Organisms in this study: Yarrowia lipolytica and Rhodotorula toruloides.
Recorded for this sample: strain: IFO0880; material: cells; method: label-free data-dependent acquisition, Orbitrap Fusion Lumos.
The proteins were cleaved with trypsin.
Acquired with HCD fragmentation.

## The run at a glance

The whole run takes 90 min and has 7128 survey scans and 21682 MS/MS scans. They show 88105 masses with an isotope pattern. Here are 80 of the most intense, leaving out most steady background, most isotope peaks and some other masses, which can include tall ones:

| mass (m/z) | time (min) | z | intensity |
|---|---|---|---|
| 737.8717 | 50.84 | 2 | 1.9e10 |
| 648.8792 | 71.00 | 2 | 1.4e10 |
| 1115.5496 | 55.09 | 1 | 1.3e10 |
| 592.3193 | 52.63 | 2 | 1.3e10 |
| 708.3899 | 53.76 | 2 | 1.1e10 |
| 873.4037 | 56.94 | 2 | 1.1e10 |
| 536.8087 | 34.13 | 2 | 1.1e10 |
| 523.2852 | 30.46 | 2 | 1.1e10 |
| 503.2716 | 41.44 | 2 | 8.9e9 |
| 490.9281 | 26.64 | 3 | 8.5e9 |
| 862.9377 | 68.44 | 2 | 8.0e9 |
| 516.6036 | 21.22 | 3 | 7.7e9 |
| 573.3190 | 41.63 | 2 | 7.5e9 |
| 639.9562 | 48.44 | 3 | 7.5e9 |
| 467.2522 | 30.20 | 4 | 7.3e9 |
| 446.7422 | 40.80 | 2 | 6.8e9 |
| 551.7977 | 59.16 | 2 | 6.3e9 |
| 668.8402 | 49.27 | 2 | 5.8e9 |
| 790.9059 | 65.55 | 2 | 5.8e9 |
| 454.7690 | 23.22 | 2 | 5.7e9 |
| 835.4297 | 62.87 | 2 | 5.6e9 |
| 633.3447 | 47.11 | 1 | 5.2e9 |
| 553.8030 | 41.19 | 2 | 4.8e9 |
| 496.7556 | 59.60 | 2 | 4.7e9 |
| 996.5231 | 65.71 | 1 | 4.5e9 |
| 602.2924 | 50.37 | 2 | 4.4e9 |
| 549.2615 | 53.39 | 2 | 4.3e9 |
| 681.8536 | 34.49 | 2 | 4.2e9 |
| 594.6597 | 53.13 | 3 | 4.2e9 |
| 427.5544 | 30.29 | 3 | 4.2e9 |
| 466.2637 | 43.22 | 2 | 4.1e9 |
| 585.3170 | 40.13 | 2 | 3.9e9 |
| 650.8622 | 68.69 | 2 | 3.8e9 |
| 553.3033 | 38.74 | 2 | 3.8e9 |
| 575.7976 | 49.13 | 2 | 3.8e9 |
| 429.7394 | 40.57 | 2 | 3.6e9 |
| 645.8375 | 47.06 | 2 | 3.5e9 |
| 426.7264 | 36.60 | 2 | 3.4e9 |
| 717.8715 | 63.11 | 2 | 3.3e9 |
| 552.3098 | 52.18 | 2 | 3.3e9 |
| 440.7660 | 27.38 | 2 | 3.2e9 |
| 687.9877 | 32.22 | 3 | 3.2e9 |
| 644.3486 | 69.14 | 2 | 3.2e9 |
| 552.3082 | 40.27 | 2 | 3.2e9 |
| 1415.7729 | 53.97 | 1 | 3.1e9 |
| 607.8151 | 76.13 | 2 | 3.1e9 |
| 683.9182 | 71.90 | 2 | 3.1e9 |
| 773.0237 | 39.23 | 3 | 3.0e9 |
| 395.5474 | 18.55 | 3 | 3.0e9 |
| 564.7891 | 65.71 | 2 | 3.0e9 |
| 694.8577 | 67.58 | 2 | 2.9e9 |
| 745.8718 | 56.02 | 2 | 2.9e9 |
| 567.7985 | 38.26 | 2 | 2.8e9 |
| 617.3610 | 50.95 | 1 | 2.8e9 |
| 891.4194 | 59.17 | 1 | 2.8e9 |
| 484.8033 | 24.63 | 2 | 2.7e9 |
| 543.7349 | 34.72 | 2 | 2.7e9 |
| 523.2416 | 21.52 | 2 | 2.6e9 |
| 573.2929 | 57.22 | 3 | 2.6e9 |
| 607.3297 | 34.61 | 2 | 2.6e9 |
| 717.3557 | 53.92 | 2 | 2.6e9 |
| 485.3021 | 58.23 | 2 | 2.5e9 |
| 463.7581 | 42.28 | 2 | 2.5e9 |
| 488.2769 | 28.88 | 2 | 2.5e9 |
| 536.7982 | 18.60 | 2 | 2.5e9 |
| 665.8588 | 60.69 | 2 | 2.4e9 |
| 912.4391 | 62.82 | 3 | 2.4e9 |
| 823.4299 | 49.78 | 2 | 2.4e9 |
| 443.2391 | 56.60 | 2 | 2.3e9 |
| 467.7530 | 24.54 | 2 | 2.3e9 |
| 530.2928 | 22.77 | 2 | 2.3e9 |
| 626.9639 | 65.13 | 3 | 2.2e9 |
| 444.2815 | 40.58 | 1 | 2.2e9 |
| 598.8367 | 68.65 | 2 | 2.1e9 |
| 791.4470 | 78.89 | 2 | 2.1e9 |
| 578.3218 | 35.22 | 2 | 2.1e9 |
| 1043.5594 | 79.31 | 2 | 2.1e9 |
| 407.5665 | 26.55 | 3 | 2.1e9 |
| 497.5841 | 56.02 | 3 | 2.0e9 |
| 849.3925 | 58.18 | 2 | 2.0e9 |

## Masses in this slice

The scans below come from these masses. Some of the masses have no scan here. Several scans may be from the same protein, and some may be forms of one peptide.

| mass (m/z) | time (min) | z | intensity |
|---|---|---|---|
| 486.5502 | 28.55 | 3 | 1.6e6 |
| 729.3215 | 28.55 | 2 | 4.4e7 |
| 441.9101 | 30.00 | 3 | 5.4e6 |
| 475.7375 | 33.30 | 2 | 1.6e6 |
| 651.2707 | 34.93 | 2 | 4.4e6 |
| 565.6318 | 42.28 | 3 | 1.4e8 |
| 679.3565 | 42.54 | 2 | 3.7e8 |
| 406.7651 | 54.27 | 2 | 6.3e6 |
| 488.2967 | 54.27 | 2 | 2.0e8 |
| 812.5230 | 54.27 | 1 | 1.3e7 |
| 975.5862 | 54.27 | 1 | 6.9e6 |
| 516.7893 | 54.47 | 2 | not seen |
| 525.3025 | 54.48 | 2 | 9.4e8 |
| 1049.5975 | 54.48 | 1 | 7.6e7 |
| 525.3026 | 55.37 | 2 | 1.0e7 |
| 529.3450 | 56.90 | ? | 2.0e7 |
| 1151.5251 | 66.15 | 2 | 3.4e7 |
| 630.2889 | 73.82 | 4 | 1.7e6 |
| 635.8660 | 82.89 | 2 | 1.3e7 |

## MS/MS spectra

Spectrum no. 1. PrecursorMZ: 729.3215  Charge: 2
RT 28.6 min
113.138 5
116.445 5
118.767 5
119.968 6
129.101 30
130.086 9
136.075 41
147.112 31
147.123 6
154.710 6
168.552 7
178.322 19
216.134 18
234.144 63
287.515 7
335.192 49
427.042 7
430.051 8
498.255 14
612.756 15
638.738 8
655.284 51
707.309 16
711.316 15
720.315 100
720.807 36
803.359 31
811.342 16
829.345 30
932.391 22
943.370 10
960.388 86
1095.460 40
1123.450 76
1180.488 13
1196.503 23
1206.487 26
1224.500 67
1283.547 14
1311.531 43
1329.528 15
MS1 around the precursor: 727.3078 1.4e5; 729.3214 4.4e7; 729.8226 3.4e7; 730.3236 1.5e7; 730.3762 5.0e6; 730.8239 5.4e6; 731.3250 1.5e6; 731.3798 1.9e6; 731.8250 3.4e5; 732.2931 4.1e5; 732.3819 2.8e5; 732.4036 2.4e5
Annotated peaks:
147.11,y1 +K
234.14,y2 +S
335.19,y3 +T
498.26,y4 +Y
803.36,y7 +SSM
655.28,b5
829.35,b7 +SS
960.39,b8 +M
1123.45,b9 +Y
1224.50,b10 +T
612.76,b10^2
1311.53,b11 +S
129.10,y1-18
130.09,y1-17
216.13,y2-18
811.34,b7-18
1206.49,b10-18
932.39,a8
1095.46,a9
1196.50,a10
720.32,precursor-18^2
720.81,precursor-17^2
136.08,Imm-Y
Plausible peptides:
- RYGYDSSMYTSK (confidence 0.99)

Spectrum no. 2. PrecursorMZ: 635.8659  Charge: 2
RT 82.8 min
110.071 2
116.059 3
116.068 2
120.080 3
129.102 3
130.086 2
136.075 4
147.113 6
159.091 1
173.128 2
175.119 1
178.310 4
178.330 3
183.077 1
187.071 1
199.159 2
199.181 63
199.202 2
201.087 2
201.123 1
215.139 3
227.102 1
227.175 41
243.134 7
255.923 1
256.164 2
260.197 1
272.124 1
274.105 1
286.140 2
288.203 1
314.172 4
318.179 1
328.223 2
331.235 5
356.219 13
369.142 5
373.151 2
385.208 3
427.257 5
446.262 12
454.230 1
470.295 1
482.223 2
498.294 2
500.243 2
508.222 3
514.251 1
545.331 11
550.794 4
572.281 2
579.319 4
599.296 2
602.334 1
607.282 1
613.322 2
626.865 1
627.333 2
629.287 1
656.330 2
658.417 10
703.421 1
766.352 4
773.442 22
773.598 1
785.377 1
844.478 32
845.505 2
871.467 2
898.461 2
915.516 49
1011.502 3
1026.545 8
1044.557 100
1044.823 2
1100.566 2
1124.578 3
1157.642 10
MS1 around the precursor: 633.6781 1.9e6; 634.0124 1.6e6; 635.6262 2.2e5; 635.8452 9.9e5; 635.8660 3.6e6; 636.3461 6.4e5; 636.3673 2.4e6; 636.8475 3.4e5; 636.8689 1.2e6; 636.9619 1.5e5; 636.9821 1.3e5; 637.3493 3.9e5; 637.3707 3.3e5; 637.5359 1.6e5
Annotated peaks:
147.11,y1 +K
260.20,y2 +L
331.24,y3 +A
446.26,y4 +D
545.33,y5 +V
658.42,y6 +L
773.44,y7 +D
844.48,y8 +A
915.52,y9 +A
1044.56,y10 +E
1157.64,y11 +L
579.32,y11^2
227.18,b2 +LL
356.22,b3 +E
427.26,b4 +A
498.29,b5 +A
613.32,b6 +D
129.10,y1-18
130.09,y1-17
1026.55,y10-18
199.18,a2
328.22,a3
470.30,a5
626.87,precursor-18^2
183.08,internal EA-18
187.07,internal AD
201.09,internal EA
215.14,internal LE-28
243.13,internal LE
272.12,internal EAA
286.14,internal VDA
314.17,internal LEA
385.21,internal LEAA
Plausible peptides:
- LLEAADLVDALK (confidence 0.99)

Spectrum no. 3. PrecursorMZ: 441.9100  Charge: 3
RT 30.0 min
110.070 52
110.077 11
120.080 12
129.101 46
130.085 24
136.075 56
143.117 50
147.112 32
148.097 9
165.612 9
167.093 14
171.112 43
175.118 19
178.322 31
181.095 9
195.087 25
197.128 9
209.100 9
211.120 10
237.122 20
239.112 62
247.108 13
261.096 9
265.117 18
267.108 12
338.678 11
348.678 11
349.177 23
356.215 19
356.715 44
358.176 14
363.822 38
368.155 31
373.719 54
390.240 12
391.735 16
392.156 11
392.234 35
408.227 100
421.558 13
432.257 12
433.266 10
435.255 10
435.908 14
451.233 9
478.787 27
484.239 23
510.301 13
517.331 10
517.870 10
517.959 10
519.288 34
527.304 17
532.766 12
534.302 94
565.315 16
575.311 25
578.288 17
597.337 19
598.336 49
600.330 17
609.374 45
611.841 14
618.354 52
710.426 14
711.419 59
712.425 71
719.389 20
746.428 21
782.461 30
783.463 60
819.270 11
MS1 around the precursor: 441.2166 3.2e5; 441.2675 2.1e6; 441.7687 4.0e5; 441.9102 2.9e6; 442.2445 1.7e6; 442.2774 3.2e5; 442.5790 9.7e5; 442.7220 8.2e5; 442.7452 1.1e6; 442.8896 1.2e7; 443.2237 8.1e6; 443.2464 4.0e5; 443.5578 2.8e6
Annotated peaks:
147.11,y1 +K
510.30,y4 +H[+15.9949]PL
609.37,y5 +V
746.43,y6 +H
373.72,y6^2
478.79,y8^2 +PI
611.84,y10^2 +HE
408.23,y10^3
239.11,b2 +TH
368.16,b3 +E
578.29,b5 +PI
358.18,b6^2 +H
484.24,b8^2 +VH[+15.9949]
532.77,b9^2 +P
129.10,y1-18
130.09,y1-17
534.30,y9-18^2
349.18,b6-18^2
211.12,a2
435.91,precursor-18^3
110.07,Imm-H
Plausible peptides:
- THEPIHVH[+15.9949]PLK (confidence 0.70)

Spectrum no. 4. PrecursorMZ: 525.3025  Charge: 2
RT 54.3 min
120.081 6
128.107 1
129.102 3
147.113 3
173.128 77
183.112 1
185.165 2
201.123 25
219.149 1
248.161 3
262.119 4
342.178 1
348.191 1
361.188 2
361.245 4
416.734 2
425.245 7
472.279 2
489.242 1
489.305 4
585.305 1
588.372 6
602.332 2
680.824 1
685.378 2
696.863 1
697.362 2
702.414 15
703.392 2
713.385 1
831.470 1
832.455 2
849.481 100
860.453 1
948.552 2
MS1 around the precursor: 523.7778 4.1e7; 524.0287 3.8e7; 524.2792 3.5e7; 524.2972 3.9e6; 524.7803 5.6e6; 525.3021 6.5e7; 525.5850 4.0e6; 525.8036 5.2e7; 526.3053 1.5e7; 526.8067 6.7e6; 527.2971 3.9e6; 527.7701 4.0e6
Annotated peaks:
147.11,y1 +K
248.16,y2 +T
361.25,y3 +L
489.31,y4 +Q
588.37,y5 +V
702.41,y6 +N
849.48,y7 +F
425.25,y7^2
948.55,y8 +V
201.12,b2 +TV
348.19,b3 +F
129.10,y1-18
472.28,y4-17
831.47,y7-18
832.46,y7-17
416.73,y7-17^2
183.11,b2-18
173.13,a2
262.12,internal FN
342.18,internal NVQ
361.19,internal VFN
489.24,internal FNVQ
120.08,Imm-F
Plausible peptides:
- TVFNVQLTK (confidence 0.99)

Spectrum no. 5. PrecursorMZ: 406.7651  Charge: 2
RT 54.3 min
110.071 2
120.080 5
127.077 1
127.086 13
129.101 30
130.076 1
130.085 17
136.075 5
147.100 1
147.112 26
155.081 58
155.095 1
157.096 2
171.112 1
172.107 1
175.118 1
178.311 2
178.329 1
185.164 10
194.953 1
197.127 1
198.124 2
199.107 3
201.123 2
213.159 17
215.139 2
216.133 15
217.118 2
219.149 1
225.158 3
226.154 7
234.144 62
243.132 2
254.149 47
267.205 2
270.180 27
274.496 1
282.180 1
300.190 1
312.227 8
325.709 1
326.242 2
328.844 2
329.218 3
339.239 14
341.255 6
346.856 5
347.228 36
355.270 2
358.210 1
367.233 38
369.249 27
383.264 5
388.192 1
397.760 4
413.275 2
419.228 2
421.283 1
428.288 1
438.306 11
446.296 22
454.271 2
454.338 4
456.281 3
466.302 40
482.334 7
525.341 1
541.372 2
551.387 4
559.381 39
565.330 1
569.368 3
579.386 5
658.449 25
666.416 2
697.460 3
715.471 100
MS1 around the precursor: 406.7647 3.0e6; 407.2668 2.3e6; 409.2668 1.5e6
Annotated peaks:
147.11,y1 +K
234.14,y2 +S
347.23,y3 +I
446.30,y4 +V
559.38,y5 +L
658.45,y6 +V
715.47,y7 +G
155.08,b2 +PG
254.15,b3 +V
367.23,b4 +L
466.30,b5 +V
579.39,b6 +I
666.42,b7 +S
129.10,y1-18
130.09,y1-17
216.13,y2-18
217.12,y2-17
329.22,y3-18
428.29,y4-18
215.14,y4-17^2
541.37,y5-18
697.46,y7-18
127.09,a2
226.15,a3
339.24,a4
438.31,a5
551.39,a6
397.76,precursor-18^2
157.10,internal GV
185.16,internal VL-28
201.12,internal IS
213.16,internal VL
270.18,internal GVL
282.18,internal VIS-18
300.19,internal VIS
312.23,internal VLV
326.24,internal LVI
369.25,internal GVLV
413.28,internal LVIS
Plausible peptides:
- PGVLVISK (confidence 0.99)

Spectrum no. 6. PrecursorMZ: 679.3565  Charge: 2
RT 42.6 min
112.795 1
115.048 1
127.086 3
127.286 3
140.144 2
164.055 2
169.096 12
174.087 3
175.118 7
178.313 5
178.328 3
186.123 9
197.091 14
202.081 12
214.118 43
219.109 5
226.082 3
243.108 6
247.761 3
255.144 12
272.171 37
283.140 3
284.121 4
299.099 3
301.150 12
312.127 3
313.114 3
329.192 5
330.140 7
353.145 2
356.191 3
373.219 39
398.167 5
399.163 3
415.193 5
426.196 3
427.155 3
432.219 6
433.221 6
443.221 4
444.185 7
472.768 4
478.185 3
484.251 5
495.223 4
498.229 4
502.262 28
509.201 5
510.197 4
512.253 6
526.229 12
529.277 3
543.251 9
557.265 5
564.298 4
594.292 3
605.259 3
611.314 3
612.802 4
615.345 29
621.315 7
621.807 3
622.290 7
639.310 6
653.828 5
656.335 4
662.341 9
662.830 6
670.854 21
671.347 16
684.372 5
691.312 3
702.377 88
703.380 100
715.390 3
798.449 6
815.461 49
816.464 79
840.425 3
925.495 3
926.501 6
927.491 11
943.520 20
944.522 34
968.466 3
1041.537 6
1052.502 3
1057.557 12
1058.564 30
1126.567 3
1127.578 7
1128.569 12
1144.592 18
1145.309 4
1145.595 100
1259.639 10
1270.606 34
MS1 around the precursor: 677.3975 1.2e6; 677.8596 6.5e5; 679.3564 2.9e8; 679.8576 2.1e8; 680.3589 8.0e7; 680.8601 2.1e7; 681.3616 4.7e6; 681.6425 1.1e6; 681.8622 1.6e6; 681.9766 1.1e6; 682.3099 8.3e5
Annotated peaks:
175.12,y1 +R
272.17,y2 +P
373.22,y3 +T
502.26,y4 +E
615.35,y5 +L
702.38,y6 +S
815.46,y7 +L
943.52,y8 +Q
1057.56,y9 +N
1144.59,y10 +S
214.12,b2 +VN
301.15,b3 +S
415.19,b4 +N
543.25,b5 +Q
656.34,b6 +L
255.14,y2-17
356.19,y3-17
484.25,y4-18
684.37,y6-18
926.50,y8-17
197.09,b2-17
283.14,b3-18
284.12,b3-17
398.17,b4-17
526.23,b5-17
639.31,b6-17
968.47,b9-17
186.12,a2
174.09,internal NS-28
202.08,internal NS
243.11,internal NQ
312.13,internal SNQ-18
330.14,internal SNQ
443.22,internal SNQL
444.19,internal NSNQ
Plausible peptides:
- VNSNQLSLETPR (confidence 0.99)

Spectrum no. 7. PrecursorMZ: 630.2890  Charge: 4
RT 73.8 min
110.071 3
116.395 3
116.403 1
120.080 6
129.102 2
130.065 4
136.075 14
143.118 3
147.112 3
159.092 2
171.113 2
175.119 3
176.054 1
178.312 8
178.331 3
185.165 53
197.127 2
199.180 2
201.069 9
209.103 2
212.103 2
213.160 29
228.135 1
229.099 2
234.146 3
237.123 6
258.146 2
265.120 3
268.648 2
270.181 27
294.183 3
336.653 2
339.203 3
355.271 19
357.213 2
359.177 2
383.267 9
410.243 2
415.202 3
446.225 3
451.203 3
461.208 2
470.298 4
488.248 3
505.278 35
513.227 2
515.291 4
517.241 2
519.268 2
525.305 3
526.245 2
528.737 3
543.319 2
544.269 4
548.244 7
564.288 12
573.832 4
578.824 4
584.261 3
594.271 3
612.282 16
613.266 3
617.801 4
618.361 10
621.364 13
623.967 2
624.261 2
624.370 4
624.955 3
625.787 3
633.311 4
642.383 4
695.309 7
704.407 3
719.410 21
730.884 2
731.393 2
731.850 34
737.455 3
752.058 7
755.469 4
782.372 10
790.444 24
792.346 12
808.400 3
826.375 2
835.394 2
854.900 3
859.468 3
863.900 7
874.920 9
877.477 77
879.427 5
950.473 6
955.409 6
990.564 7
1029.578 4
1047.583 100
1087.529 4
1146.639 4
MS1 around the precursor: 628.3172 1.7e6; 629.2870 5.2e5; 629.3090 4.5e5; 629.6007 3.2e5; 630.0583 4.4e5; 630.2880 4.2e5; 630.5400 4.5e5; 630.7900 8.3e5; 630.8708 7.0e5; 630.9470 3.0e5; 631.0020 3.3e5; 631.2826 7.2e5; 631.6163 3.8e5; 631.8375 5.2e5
Annotated peaks:
175.12,y1 +R
461.21,y4 +GND
548.24,y5 +S
695.31,y6 +F
808.40,y7 +L
879.43,y8 +A
950.47,y9 +A
1087.53,y10 +H
544.27,y10^2
617.80,y11^2 +F
731.85,y13^2 +PM
782.37,y14^2 +T
863.90,y15^2 +Y
209.10,b2 +AH
451.20,b5 +GAN
564.29,b6 +L
792.35,b7 +C[+125.0477]
955.41,b8 +Y
528.74,b9^2 +T
854.90,y15-18^2
625.79,precursor-18^4
513.23,internal PMFH
584.26,internal PMFHA
110.07,Imm-H
120.08,Imm-F
136.08,Imm-Y
Plausible peptides:
- AHGANLC[+125.0477]YTPMFHAALFSGNDR (confidence 0.99)
Probable co-eluting peptide: IVGLSATLPNFK/2 at m/z 630.37, with y1 147.11, b2 213.16, b3 270.18, y2 294.18, b4 383.27, b5 470.30, y4 505.28, y5 618.36, b7 642.38, y6 719.41, b8 755.47, y7 790.44, y8 877.48, y9 990.56, y10 1047.58

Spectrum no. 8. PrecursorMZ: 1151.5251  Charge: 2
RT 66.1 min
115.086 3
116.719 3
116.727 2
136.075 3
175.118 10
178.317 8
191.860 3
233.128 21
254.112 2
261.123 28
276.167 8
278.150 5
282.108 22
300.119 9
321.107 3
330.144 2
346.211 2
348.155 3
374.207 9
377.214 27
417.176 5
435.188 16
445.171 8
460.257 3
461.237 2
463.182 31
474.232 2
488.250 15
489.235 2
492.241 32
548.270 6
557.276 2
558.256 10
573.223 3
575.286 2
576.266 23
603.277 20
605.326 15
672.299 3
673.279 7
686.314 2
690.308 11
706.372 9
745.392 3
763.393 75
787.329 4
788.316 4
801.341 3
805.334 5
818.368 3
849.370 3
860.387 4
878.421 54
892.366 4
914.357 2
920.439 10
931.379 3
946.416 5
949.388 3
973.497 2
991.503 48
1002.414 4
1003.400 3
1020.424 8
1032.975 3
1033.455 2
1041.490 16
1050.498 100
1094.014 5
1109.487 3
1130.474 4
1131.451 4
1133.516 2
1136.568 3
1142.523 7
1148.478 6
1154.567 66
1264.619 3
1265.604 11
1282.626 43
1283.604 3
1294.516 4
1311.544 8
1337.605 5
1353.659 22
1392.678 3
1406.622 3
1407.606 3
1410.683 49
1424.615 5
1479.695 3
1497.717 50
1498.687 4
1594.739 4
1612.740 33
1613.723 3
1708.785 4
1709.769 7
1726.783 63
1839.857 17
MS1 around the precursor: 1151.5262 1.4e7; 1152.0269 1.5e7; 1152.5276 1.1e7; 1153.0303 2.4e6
Annotated peaks:
175.12,y1 +R
276.17,y2 +T
377.21,y3 +T
492.24,y4 +D
605.33,y5 +I
706.37,y6 +T
763.39,y7 +G
878.42,y8 +D
991.50,y9 +L
1154.57,y10 +Y
1282.63,y11 +Q
1353.66,y12 +A
1410.68,y13 +G
1497.72,y14 +S
1612.74,y15 +D
1726.78,y16 +N
1839.86,y17 +L
920.44,y17^2
1050.50,y19^2 +PY
1094.01,y20^2 +S
300.12,b3 +DSP
463.18,b4 +Y
576.27,b5 +L
690.31,b6 +N
805.33,b7 +D
892.37,b8 +S
949.39,b9 +G
1020.42,b10 +A
1148.48,b11 +Q
1311.54,b12 +Y
474.23,y4-18
973.50,y9-18
1264.62,y11-18
1265.60,y11-17
1392.68,y13-18
1479.70,y14-18
1594.74,y15-18
1708.79,y16-18
1709.77,y16-17
1041.49,y19-18^2
282.11,b3-18
445.17,b4-18
558.26,b5-18
672.30,b6-18
673.28,b6-17
787.33,b7-18
931.38,b9-18
1002.41,b10-18
1003.40,b10-17
1130.47,b11-18
1131.45,b11-17
1294.52,b12-17
1406.62,b13-18
1407.61,b13-17
435.19,a4
548.27,a5
1142.52,precursor-18^2
233.13,internal PY-28
261.12,internal PY
330.14,internal SPY-18
348.16,internal SPY
374.21,internal PYL
461.24,internal SPYL
488.25,internal PYLN
603.28,internal PYLND
136.08,Imm-Y
Plausible peptides:
- DSPYLNDSGAQYLDGTIDTTR (confidence 0.99)

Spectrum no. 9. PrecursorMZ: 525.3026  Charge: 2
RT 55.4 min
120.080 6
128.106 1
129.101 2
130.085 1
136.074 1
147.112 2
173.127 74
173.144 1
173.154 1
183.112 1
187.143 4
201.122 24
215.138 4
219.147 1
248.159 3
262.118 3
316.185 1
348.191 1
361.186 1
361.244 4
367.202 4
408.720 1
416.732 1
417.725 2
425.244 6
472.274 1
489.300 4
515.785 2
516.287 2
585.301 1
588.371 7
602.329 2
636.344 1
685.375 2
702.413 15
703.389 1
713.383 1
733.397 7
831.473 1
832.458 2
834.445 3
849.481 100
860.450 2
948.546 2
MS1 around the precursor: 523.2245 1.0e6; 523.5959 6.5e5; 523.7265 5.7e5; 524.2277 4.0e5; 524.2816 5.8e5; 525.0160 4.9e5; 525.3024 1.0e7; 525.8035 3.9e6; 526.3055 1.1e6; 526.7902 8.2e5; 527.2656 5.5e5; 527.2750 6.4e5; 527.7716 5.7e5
The same precursor as scan 4. The peaks in common include scan 4's y2, y3, y4, y5, y6, y7, y7^2 and y8.
Annotated peaks:
147.11,y1 +K
248.16,y2 +T
361.24,y3 +L
489.30,y4 +Q
588.37,y5 +V
702.41,y6 +N
849.48,y7 +F
425.24,y7^2
948.55,y8 +V
201.12,b2 +TV
348.19,b3 +F
129.10,y1-18
130.09,y1-17
472.27,y4-17
831.47,y7-18
832.46,y7-17
416.73,y7-17^2
183.11,b2-18
173.13,a2
187.14,internal LT-28
215.14,internal LT
262.12,internal FN
361.19,internal VFN
120.08,Imm-F
Plausible peptides:
- TVFNVQLTK (confidence 0.99)

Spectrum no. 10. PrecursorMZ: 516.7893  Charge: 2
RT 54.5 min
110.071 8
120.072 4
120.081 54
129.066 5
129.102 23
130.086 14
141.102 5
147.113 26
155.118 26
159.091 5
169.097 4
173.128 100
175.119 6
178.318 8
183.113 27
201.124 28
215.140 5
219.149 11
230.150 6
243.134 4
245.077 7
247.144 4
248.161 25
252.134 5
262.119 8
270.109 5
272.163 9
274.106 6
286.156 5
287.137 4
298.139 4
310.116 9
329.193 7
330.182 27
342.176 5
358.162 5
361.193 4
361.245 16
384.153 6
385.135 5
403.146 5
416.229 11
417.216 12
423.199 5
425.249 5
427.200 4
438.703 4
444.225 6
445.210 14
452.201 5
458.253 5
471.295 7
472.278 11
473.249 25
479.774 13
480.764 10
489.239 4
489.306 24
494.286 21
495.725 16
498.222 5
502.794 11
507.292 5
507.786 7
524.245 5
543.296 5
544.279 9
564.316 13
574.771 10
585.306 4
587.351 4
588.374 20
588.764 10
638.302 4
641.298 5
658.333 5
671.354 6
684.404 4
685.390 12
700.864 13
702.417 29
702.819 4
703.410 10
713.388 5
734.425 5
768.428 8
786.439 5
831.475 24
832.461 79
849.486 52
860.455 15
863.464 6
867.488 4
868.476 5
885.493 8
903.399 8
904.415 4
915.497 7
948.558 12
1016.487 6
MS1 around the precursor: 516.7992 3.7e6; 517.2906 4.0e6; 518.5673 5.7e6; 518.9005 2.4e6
Annotated peaks: no ion series assigned
Plausible peptides: unassigned

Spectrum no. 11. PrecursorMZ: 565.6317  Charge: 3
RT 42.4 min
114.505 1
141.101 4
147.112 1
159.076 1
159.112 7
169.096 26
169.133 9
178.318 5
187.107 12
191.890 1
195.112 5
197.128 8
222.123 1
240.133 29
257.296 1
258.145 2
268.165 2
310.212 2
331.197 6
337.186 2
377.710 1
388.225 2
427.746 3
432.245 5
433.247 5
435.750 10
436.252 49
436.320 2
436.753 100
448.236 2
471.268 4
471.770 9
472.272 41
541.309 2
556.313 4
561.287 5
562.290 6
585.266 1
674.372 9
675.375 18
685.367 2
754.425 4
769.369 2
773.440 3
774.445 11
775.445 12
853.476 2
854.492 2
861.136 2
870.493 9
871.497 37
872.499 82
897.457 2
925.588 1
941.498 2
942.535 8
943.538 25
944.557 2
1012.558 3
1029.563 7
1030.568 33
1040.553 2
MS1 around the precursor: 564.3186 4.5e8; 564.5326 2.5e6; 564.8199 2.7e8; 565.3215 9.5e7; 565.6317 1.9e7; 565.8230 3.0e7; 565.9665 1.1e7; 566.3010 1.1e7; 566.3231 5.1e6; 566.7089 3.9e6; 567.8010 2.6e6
Annotated peaks: no ion series assigned
Plausible peptides: no peptide assigned
Part of the spectrum fits: VSAPVLETPSK/2 at m/z 564.32, with y1 147.11, b2 187.11, b3 258.15, y3 331.20, y4 432.25, y5 561.29, y6 674.37, y7 773.44, y8 870.49

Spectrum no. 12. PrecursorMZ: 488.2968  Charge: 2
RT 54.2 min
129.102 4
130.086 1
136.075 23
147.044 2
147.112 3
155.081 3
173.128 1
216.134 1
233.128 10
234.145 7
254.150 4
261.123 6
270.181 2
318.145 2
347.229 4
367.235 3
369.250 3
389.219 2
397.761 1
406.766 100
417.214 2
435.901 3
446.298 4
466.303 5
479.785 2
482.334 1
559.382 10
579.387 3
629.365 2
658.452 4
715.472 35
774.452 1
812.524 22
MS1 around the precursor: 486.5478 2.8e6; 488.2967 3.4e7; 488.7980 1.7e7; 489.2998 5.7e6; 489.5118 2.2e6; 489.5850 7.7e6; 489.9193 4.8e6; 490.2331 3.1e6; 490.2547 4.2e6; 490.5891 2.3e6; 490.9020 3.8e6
Against scan 5, this peptide measures about 163.06 Da heavier. The two peak together, so the shorter may have broken off the longer in the ion source. Shared peaks include scan 5's y1, y2, y3, y4, y5, y6 and y7. Moved by the same mass: that scan's b2 to 318.15 (b3 here), b3 to 417.21 (b4 here), b5 to 629.37 (b6 here).
Annotated peaks:
147.11,y1 +K
234.15,y2 +S
347.23,y3 +I
446.30,y4 +V
559.38,y5 +L
658.45,y6 +V
715.47,y7 +G
812.52,y8 +P
406.77,y8^2
261.12,b2 +YP
318.15,b3 +G
417.21,b4 +V
629.37,b6 +LV
129.10,y1-18
130.09,y1-17
216.13,y2-18
397.76,y8-18^2
233.13,a2
389.22,a4
479.79,precursor-17^2
155.08,internal PG
254.15,internal PGV
270.18,internal GVL
367.24,internal PGVL
369.25,internal GVLV
466.30,internal PGVLV
579.39,internal PGVLVI
136.08,Imm-Y
Plausible peptides:
- YPGVLVISK (confidence 0.99)

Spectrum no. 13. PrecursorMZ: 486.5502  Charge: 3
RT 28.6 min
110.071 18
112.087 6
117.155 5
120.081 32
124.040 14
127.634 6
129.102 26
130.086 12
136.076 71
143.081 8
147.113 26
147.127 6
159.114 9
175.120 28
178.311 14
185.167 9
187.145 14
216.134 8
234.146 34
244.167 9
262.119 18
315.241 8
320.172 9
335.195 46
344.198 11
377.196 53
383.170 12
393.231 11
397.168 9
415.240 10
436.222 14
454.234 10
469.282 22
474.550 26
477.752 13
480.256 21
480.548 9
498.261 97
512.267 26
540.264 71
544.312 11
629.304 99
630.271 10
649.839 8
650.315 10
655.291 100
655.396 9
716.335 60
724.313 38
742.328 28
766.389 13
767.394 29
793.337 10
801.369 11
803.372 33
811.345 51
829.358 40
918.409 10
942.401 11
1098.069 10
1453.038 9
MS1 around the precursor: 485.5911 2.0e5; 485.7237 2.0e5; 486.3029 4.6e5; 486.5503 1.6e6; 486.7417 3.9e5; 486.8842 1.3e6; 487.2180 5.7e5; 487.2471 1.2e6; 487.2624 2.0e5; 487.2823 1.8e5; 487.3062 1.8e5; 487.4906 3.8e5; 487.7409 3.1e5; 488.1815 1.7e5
The same neutral mass as scan 1, in a different charge state and at about the same time. The peaks in common include that scan's b5, b7, y1, y2, y3, y4 and y7.
Annotated peaks:
147.11,y1 +K
234.15,y2 +S
335.20,y3 +T
498.26,y4 +Y
629.30,y5 +M
716.34,y6 +S
803.37,y7 +S
918.41,y8 +D
320.17,b2 +RY
377.20,b3 +G
540.26,b4 +Y
655.29,b5 +D
742.33,b6 +S
829.36,b7 +S
129.10,y1-18
130.09,y1-17
216.13,y2-18
480.26,y4-18
262.12,b4-17^2
724.31,b6-18
811.35,b7-18
942.40,b8-18
512.27,a4
480.55,precursor-18^3
112.09,Imm-R-17
136.08,Imm-Y
Plausible peptides:
- RYGYDSSMYTSK (confidence 0.99)

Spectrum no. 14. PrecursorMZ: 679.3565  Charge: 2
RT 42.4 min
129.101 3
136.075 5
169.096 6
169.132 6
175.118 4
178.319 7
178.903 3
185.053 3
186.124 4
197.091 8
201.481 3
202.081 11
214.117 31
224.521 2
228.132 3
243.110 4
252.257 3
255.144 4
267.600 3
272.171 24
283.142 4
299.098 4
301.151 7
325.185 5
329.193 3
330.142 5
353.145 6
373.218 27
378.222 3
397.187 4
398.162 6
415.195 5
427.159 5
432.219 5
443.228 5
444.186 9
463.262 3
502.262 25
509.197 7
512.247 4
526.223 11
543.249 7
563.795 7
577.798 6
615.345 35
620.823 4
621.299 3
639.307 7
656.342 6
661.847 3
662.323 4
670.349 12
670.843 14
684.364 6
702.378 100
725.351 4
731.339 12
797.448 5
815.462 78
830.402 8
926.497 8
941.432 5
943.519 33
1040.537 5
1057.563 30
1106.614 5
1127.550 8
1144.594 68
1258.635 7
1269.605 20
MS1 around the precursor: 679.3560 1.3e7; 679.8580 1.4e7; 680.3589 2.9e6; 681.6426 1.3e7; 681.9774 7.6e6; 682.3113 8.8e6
Same precursor as scan 6 and at about the same time. Recurring here: that scan's y3, y4, y5, y6, y7, y8, y9 and y10.
Annotated peaks:
175.12,y1 +R
272.17,y2 +P
373.22,y3 +T
502.26,y4 +E
615.35,y5 +L
702.38,y6 +S
815.46,y7 +L
943.52,y8 +Q
1057.56,y9 +N
1144.59,y10 +S
1258.64,y11 +N
214.12,b2 +VN
301.15,b3 +S
415.20,b4 +N
543.25,b5 +Q
656.34,b6 +L
255.14,y2-17
684.36,y6-18
797.45,y7-18
926.50,y8-17
463.26,y8-18^2
1040.54,y9-17
563.80,y10-18^2
620.82,y11-18^2
197.09,b2-17
283.14,b3-18
397.19,b4-18
398.16,b4-17
526.22,b5-17
639.31,b6-17
725.35,b7-18
186.12,a2
670.35,precursor-18^2
670.84,precursor-17^2
202.08,internal NS
243.11,internal NQ
330.14,internal SNQ
444.19,internal NSNQ
Plausible peptides:
- VNSNQLSLETPR (confidence 0.99)

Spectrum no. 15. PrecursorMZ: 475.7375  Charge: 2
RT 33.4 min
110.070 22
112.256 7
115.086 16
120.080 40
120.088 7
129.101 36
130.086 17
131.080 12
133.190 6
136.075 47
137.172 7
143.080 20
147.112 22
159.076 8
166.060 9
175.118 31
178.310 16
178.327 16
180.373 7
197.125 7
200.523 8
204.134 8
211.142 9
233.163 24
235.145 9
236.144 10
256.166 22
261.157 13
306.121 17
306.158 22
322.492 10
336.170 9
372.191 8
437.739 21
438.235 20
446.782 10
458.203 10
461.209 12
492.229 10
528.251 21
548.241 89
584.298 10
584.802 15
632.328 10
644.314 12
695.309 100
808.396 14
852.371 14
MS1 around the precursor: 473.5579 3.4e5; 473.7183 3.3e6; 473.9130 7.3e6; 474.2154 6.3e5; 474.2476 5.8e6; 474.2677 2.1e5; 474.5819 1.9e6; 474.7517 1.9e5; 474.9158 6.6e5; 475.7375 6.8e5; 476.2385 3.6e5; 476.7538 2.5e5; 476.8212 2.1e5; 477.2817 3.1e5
Against scan 7, this peptide measures about 1567.67 Da lighter. Recurring here: that scan's y1, y4, y5, y6 and y7.
Annotated peaks:
175.12,y1 +R
461.21,y4 +GND
548.24,y5 +S
695.31,y6 +F
808.40,y7 +L
143.08,b2 +AA
256.17,b3 +L
644.31,b7-17
115.09,a2
233.16,internal LF-28
261.16,internal LF
120.08,Imm-F
Plausible peptides:
- AALFSGNDR (confidence 0.99)

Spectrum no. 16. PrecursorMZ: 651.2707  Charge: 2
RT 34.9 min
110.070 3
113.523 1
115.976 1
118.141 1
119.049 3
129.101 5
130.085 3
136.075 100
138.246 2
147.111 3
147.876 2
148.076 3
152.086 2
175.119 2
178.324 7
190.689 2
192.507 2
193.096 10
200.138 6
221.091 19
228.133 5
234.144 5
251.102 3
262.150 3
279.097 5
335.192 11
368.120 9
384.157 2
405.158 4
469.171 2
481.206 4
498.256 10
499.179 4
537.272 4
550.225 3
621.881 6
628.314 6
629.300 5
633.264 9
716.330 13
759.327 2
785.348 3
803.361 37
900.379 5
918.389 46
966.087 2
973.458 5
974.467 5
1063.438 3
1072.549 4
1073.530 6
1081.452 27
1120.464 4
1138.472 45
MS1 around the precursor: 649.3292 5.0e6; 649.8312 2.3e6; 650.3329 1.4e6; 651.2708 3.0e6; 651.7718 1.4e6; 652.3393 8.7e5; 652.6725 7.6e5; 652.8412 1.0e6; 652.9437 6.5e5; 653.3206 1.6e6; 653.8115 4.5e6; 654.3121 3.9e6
Relative to scan 1, the neutral mass is about 156.10 Da lighter. Recurring here: that scan's y1, y2, y3, y4 and y7. Shifted by that mass: scan 1's b5 to 499.18 (b4 here).
Annotated peaks:
147.11,y1 +K
234.14,y2 +S
335.19,y3 +T
498.26,y4 +Y
629.30,y5 +M
716.33,y6 +S
803.36,y7 +S
918.39,y8 +D
1081.45,y9 +Y
1138.47,y10 +G
221.09,b2 +YG
384.16,b3 +Y
499.18,b4 +D
129.10,y1-18
130.09,y1-17
785.35,y7-18
900.38,y8-18
1063.44,y9-18
1120.46,y10-18
193.10,a2
251.10,internal YD-28
279.10,internal YD
136.08,Imm-Y
Plausible peptides:
- YGYDSSMYTSK (confidence 0.99)

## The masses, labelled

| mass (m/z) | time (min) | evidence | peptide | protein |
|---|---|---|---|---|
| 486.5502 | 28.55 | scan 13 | RYGYDSSMYTSK | DNA-directed DNA polymerase (A0A0K3C939) |
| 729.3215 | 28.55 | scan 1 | RYGYDSSMYTSK | DNA-directed DNA polymerase (A0A0K3C939) |
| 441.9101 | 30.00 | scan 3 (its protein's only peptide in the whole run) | THEPIHVH[+15.9949]PLK (uncertain) | BY PROTMAP: gi|472585171|gb|EMS22737.1| xaa-pro aminopeptidase [Rhodosporidium toruloides NP11] gi|647400063|emb|CDR45168.1| RHTO0S10e05952g1_1 [Rhodosporidium toruloides] (A0A0K3CFN2), if the peptide is right (rests on one peptide) |
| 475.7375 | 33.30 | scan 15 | AALFSGNDR | tRNA-dihydrouridine(16/17) synthase [NAD(P)(+)] (A0A0K3CI51) |
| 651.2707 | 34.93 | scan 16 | YGYDSSMYTSK | DNA-directed DNA polymerase (A0A0K3C939) |
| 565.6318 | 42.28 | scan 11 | unknown | - |
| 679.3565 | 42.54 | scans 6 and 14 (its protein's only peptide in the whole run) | VNSNQLSLETPR | NADH-ubiquinone oxidoreductase 20 kDa subunit (A0A2T0AHZ3) (rests on one peptide) |
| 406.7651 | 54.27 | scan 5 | PGVLVISK | RHTO0S02e03136g1_1 (A0A061AP85) |
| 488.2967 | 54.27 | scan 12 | YPGVLVISK | RHTO0S02e03136g1_1 (A0A061AP85) |
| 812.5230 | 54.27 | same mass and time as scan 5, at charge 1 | PGVLVISK | RHTO0S02e03136g1_1 (A0A061AP85) |
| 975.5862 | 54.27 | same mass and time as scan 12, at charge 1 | YPGVLVISK | RHTO0S02e03136g1_1 (A0A061AP85) |
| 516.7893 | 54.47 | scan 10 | unknown | - |
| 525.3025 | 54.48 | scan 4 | TVFNVQLTK | RHTO0S05e02256g1_1 (A0A061AY90) |
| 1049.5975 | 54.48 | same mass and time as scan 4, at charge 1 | TVFNVQLTK | RHTO0S05e02256g1_1 (A0A061AY90) |
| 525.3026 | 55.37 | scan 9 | TVFNVQLTK | RHTO0S05e02256g1_1 (A0A061AY90) |
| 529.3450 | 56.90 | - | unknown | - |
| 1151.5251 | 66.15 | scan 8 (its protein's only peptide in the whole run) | DSPYLNDSGAQYLDGTIDTTR | BY PROTMAP: gi|472585171|gb|EMS22737.1| xaa-pro aminopeptidase [Rhodosporidium toruloides NP11] gi|647400063|emb|CDR45168.1| RHTO0S10e05952g1_1 [Rhodosporidium toruloides] (A0A0K3CFN2) (rests on one peptide) |
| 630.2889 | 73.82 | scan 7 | AHGANLC[+125.0477]YTPMFHAALFSGNDR | tRNA-dihydrouridine(16/17) synthase [NAD(P)(+)] (A0A0K3CI51) |
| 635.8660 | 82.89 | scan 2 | LLEAADLVDALK | RHTO0S05e02256g1_1 (A0A061AY90) |

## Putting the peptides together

- Scans 1, 13 and 16: 2 peptides of DNA-directed DNA polymerase (FGENESH: predicted gene_2.428, A0A0K3C939). These scans cover residues 262-273 of its 455 residues.
- Scans 2, 4 and 9: 2 peptides of RHTO0S05e02256g1_1 (RHTO0S_05e02256g, A0A061AY90). These scans cover residues 87-98 and 135-143 of its 205 residues.
- Scans 5 and 12: 2 peptides of RHTO0S02e03136g1_1 (RHTO0S_02e03136g, A0A061AP85). These scans cover residues 52-60 of its 273 residues.
- Scans 7 and 15: 2 peptides of tRNA-dihydrouridine(16/17) synthase [NAD(P)(+)] (FGENESH: predicted gene_8.13, A0A0K3CI51). These scans cover residues 74-95 of its 638 residues.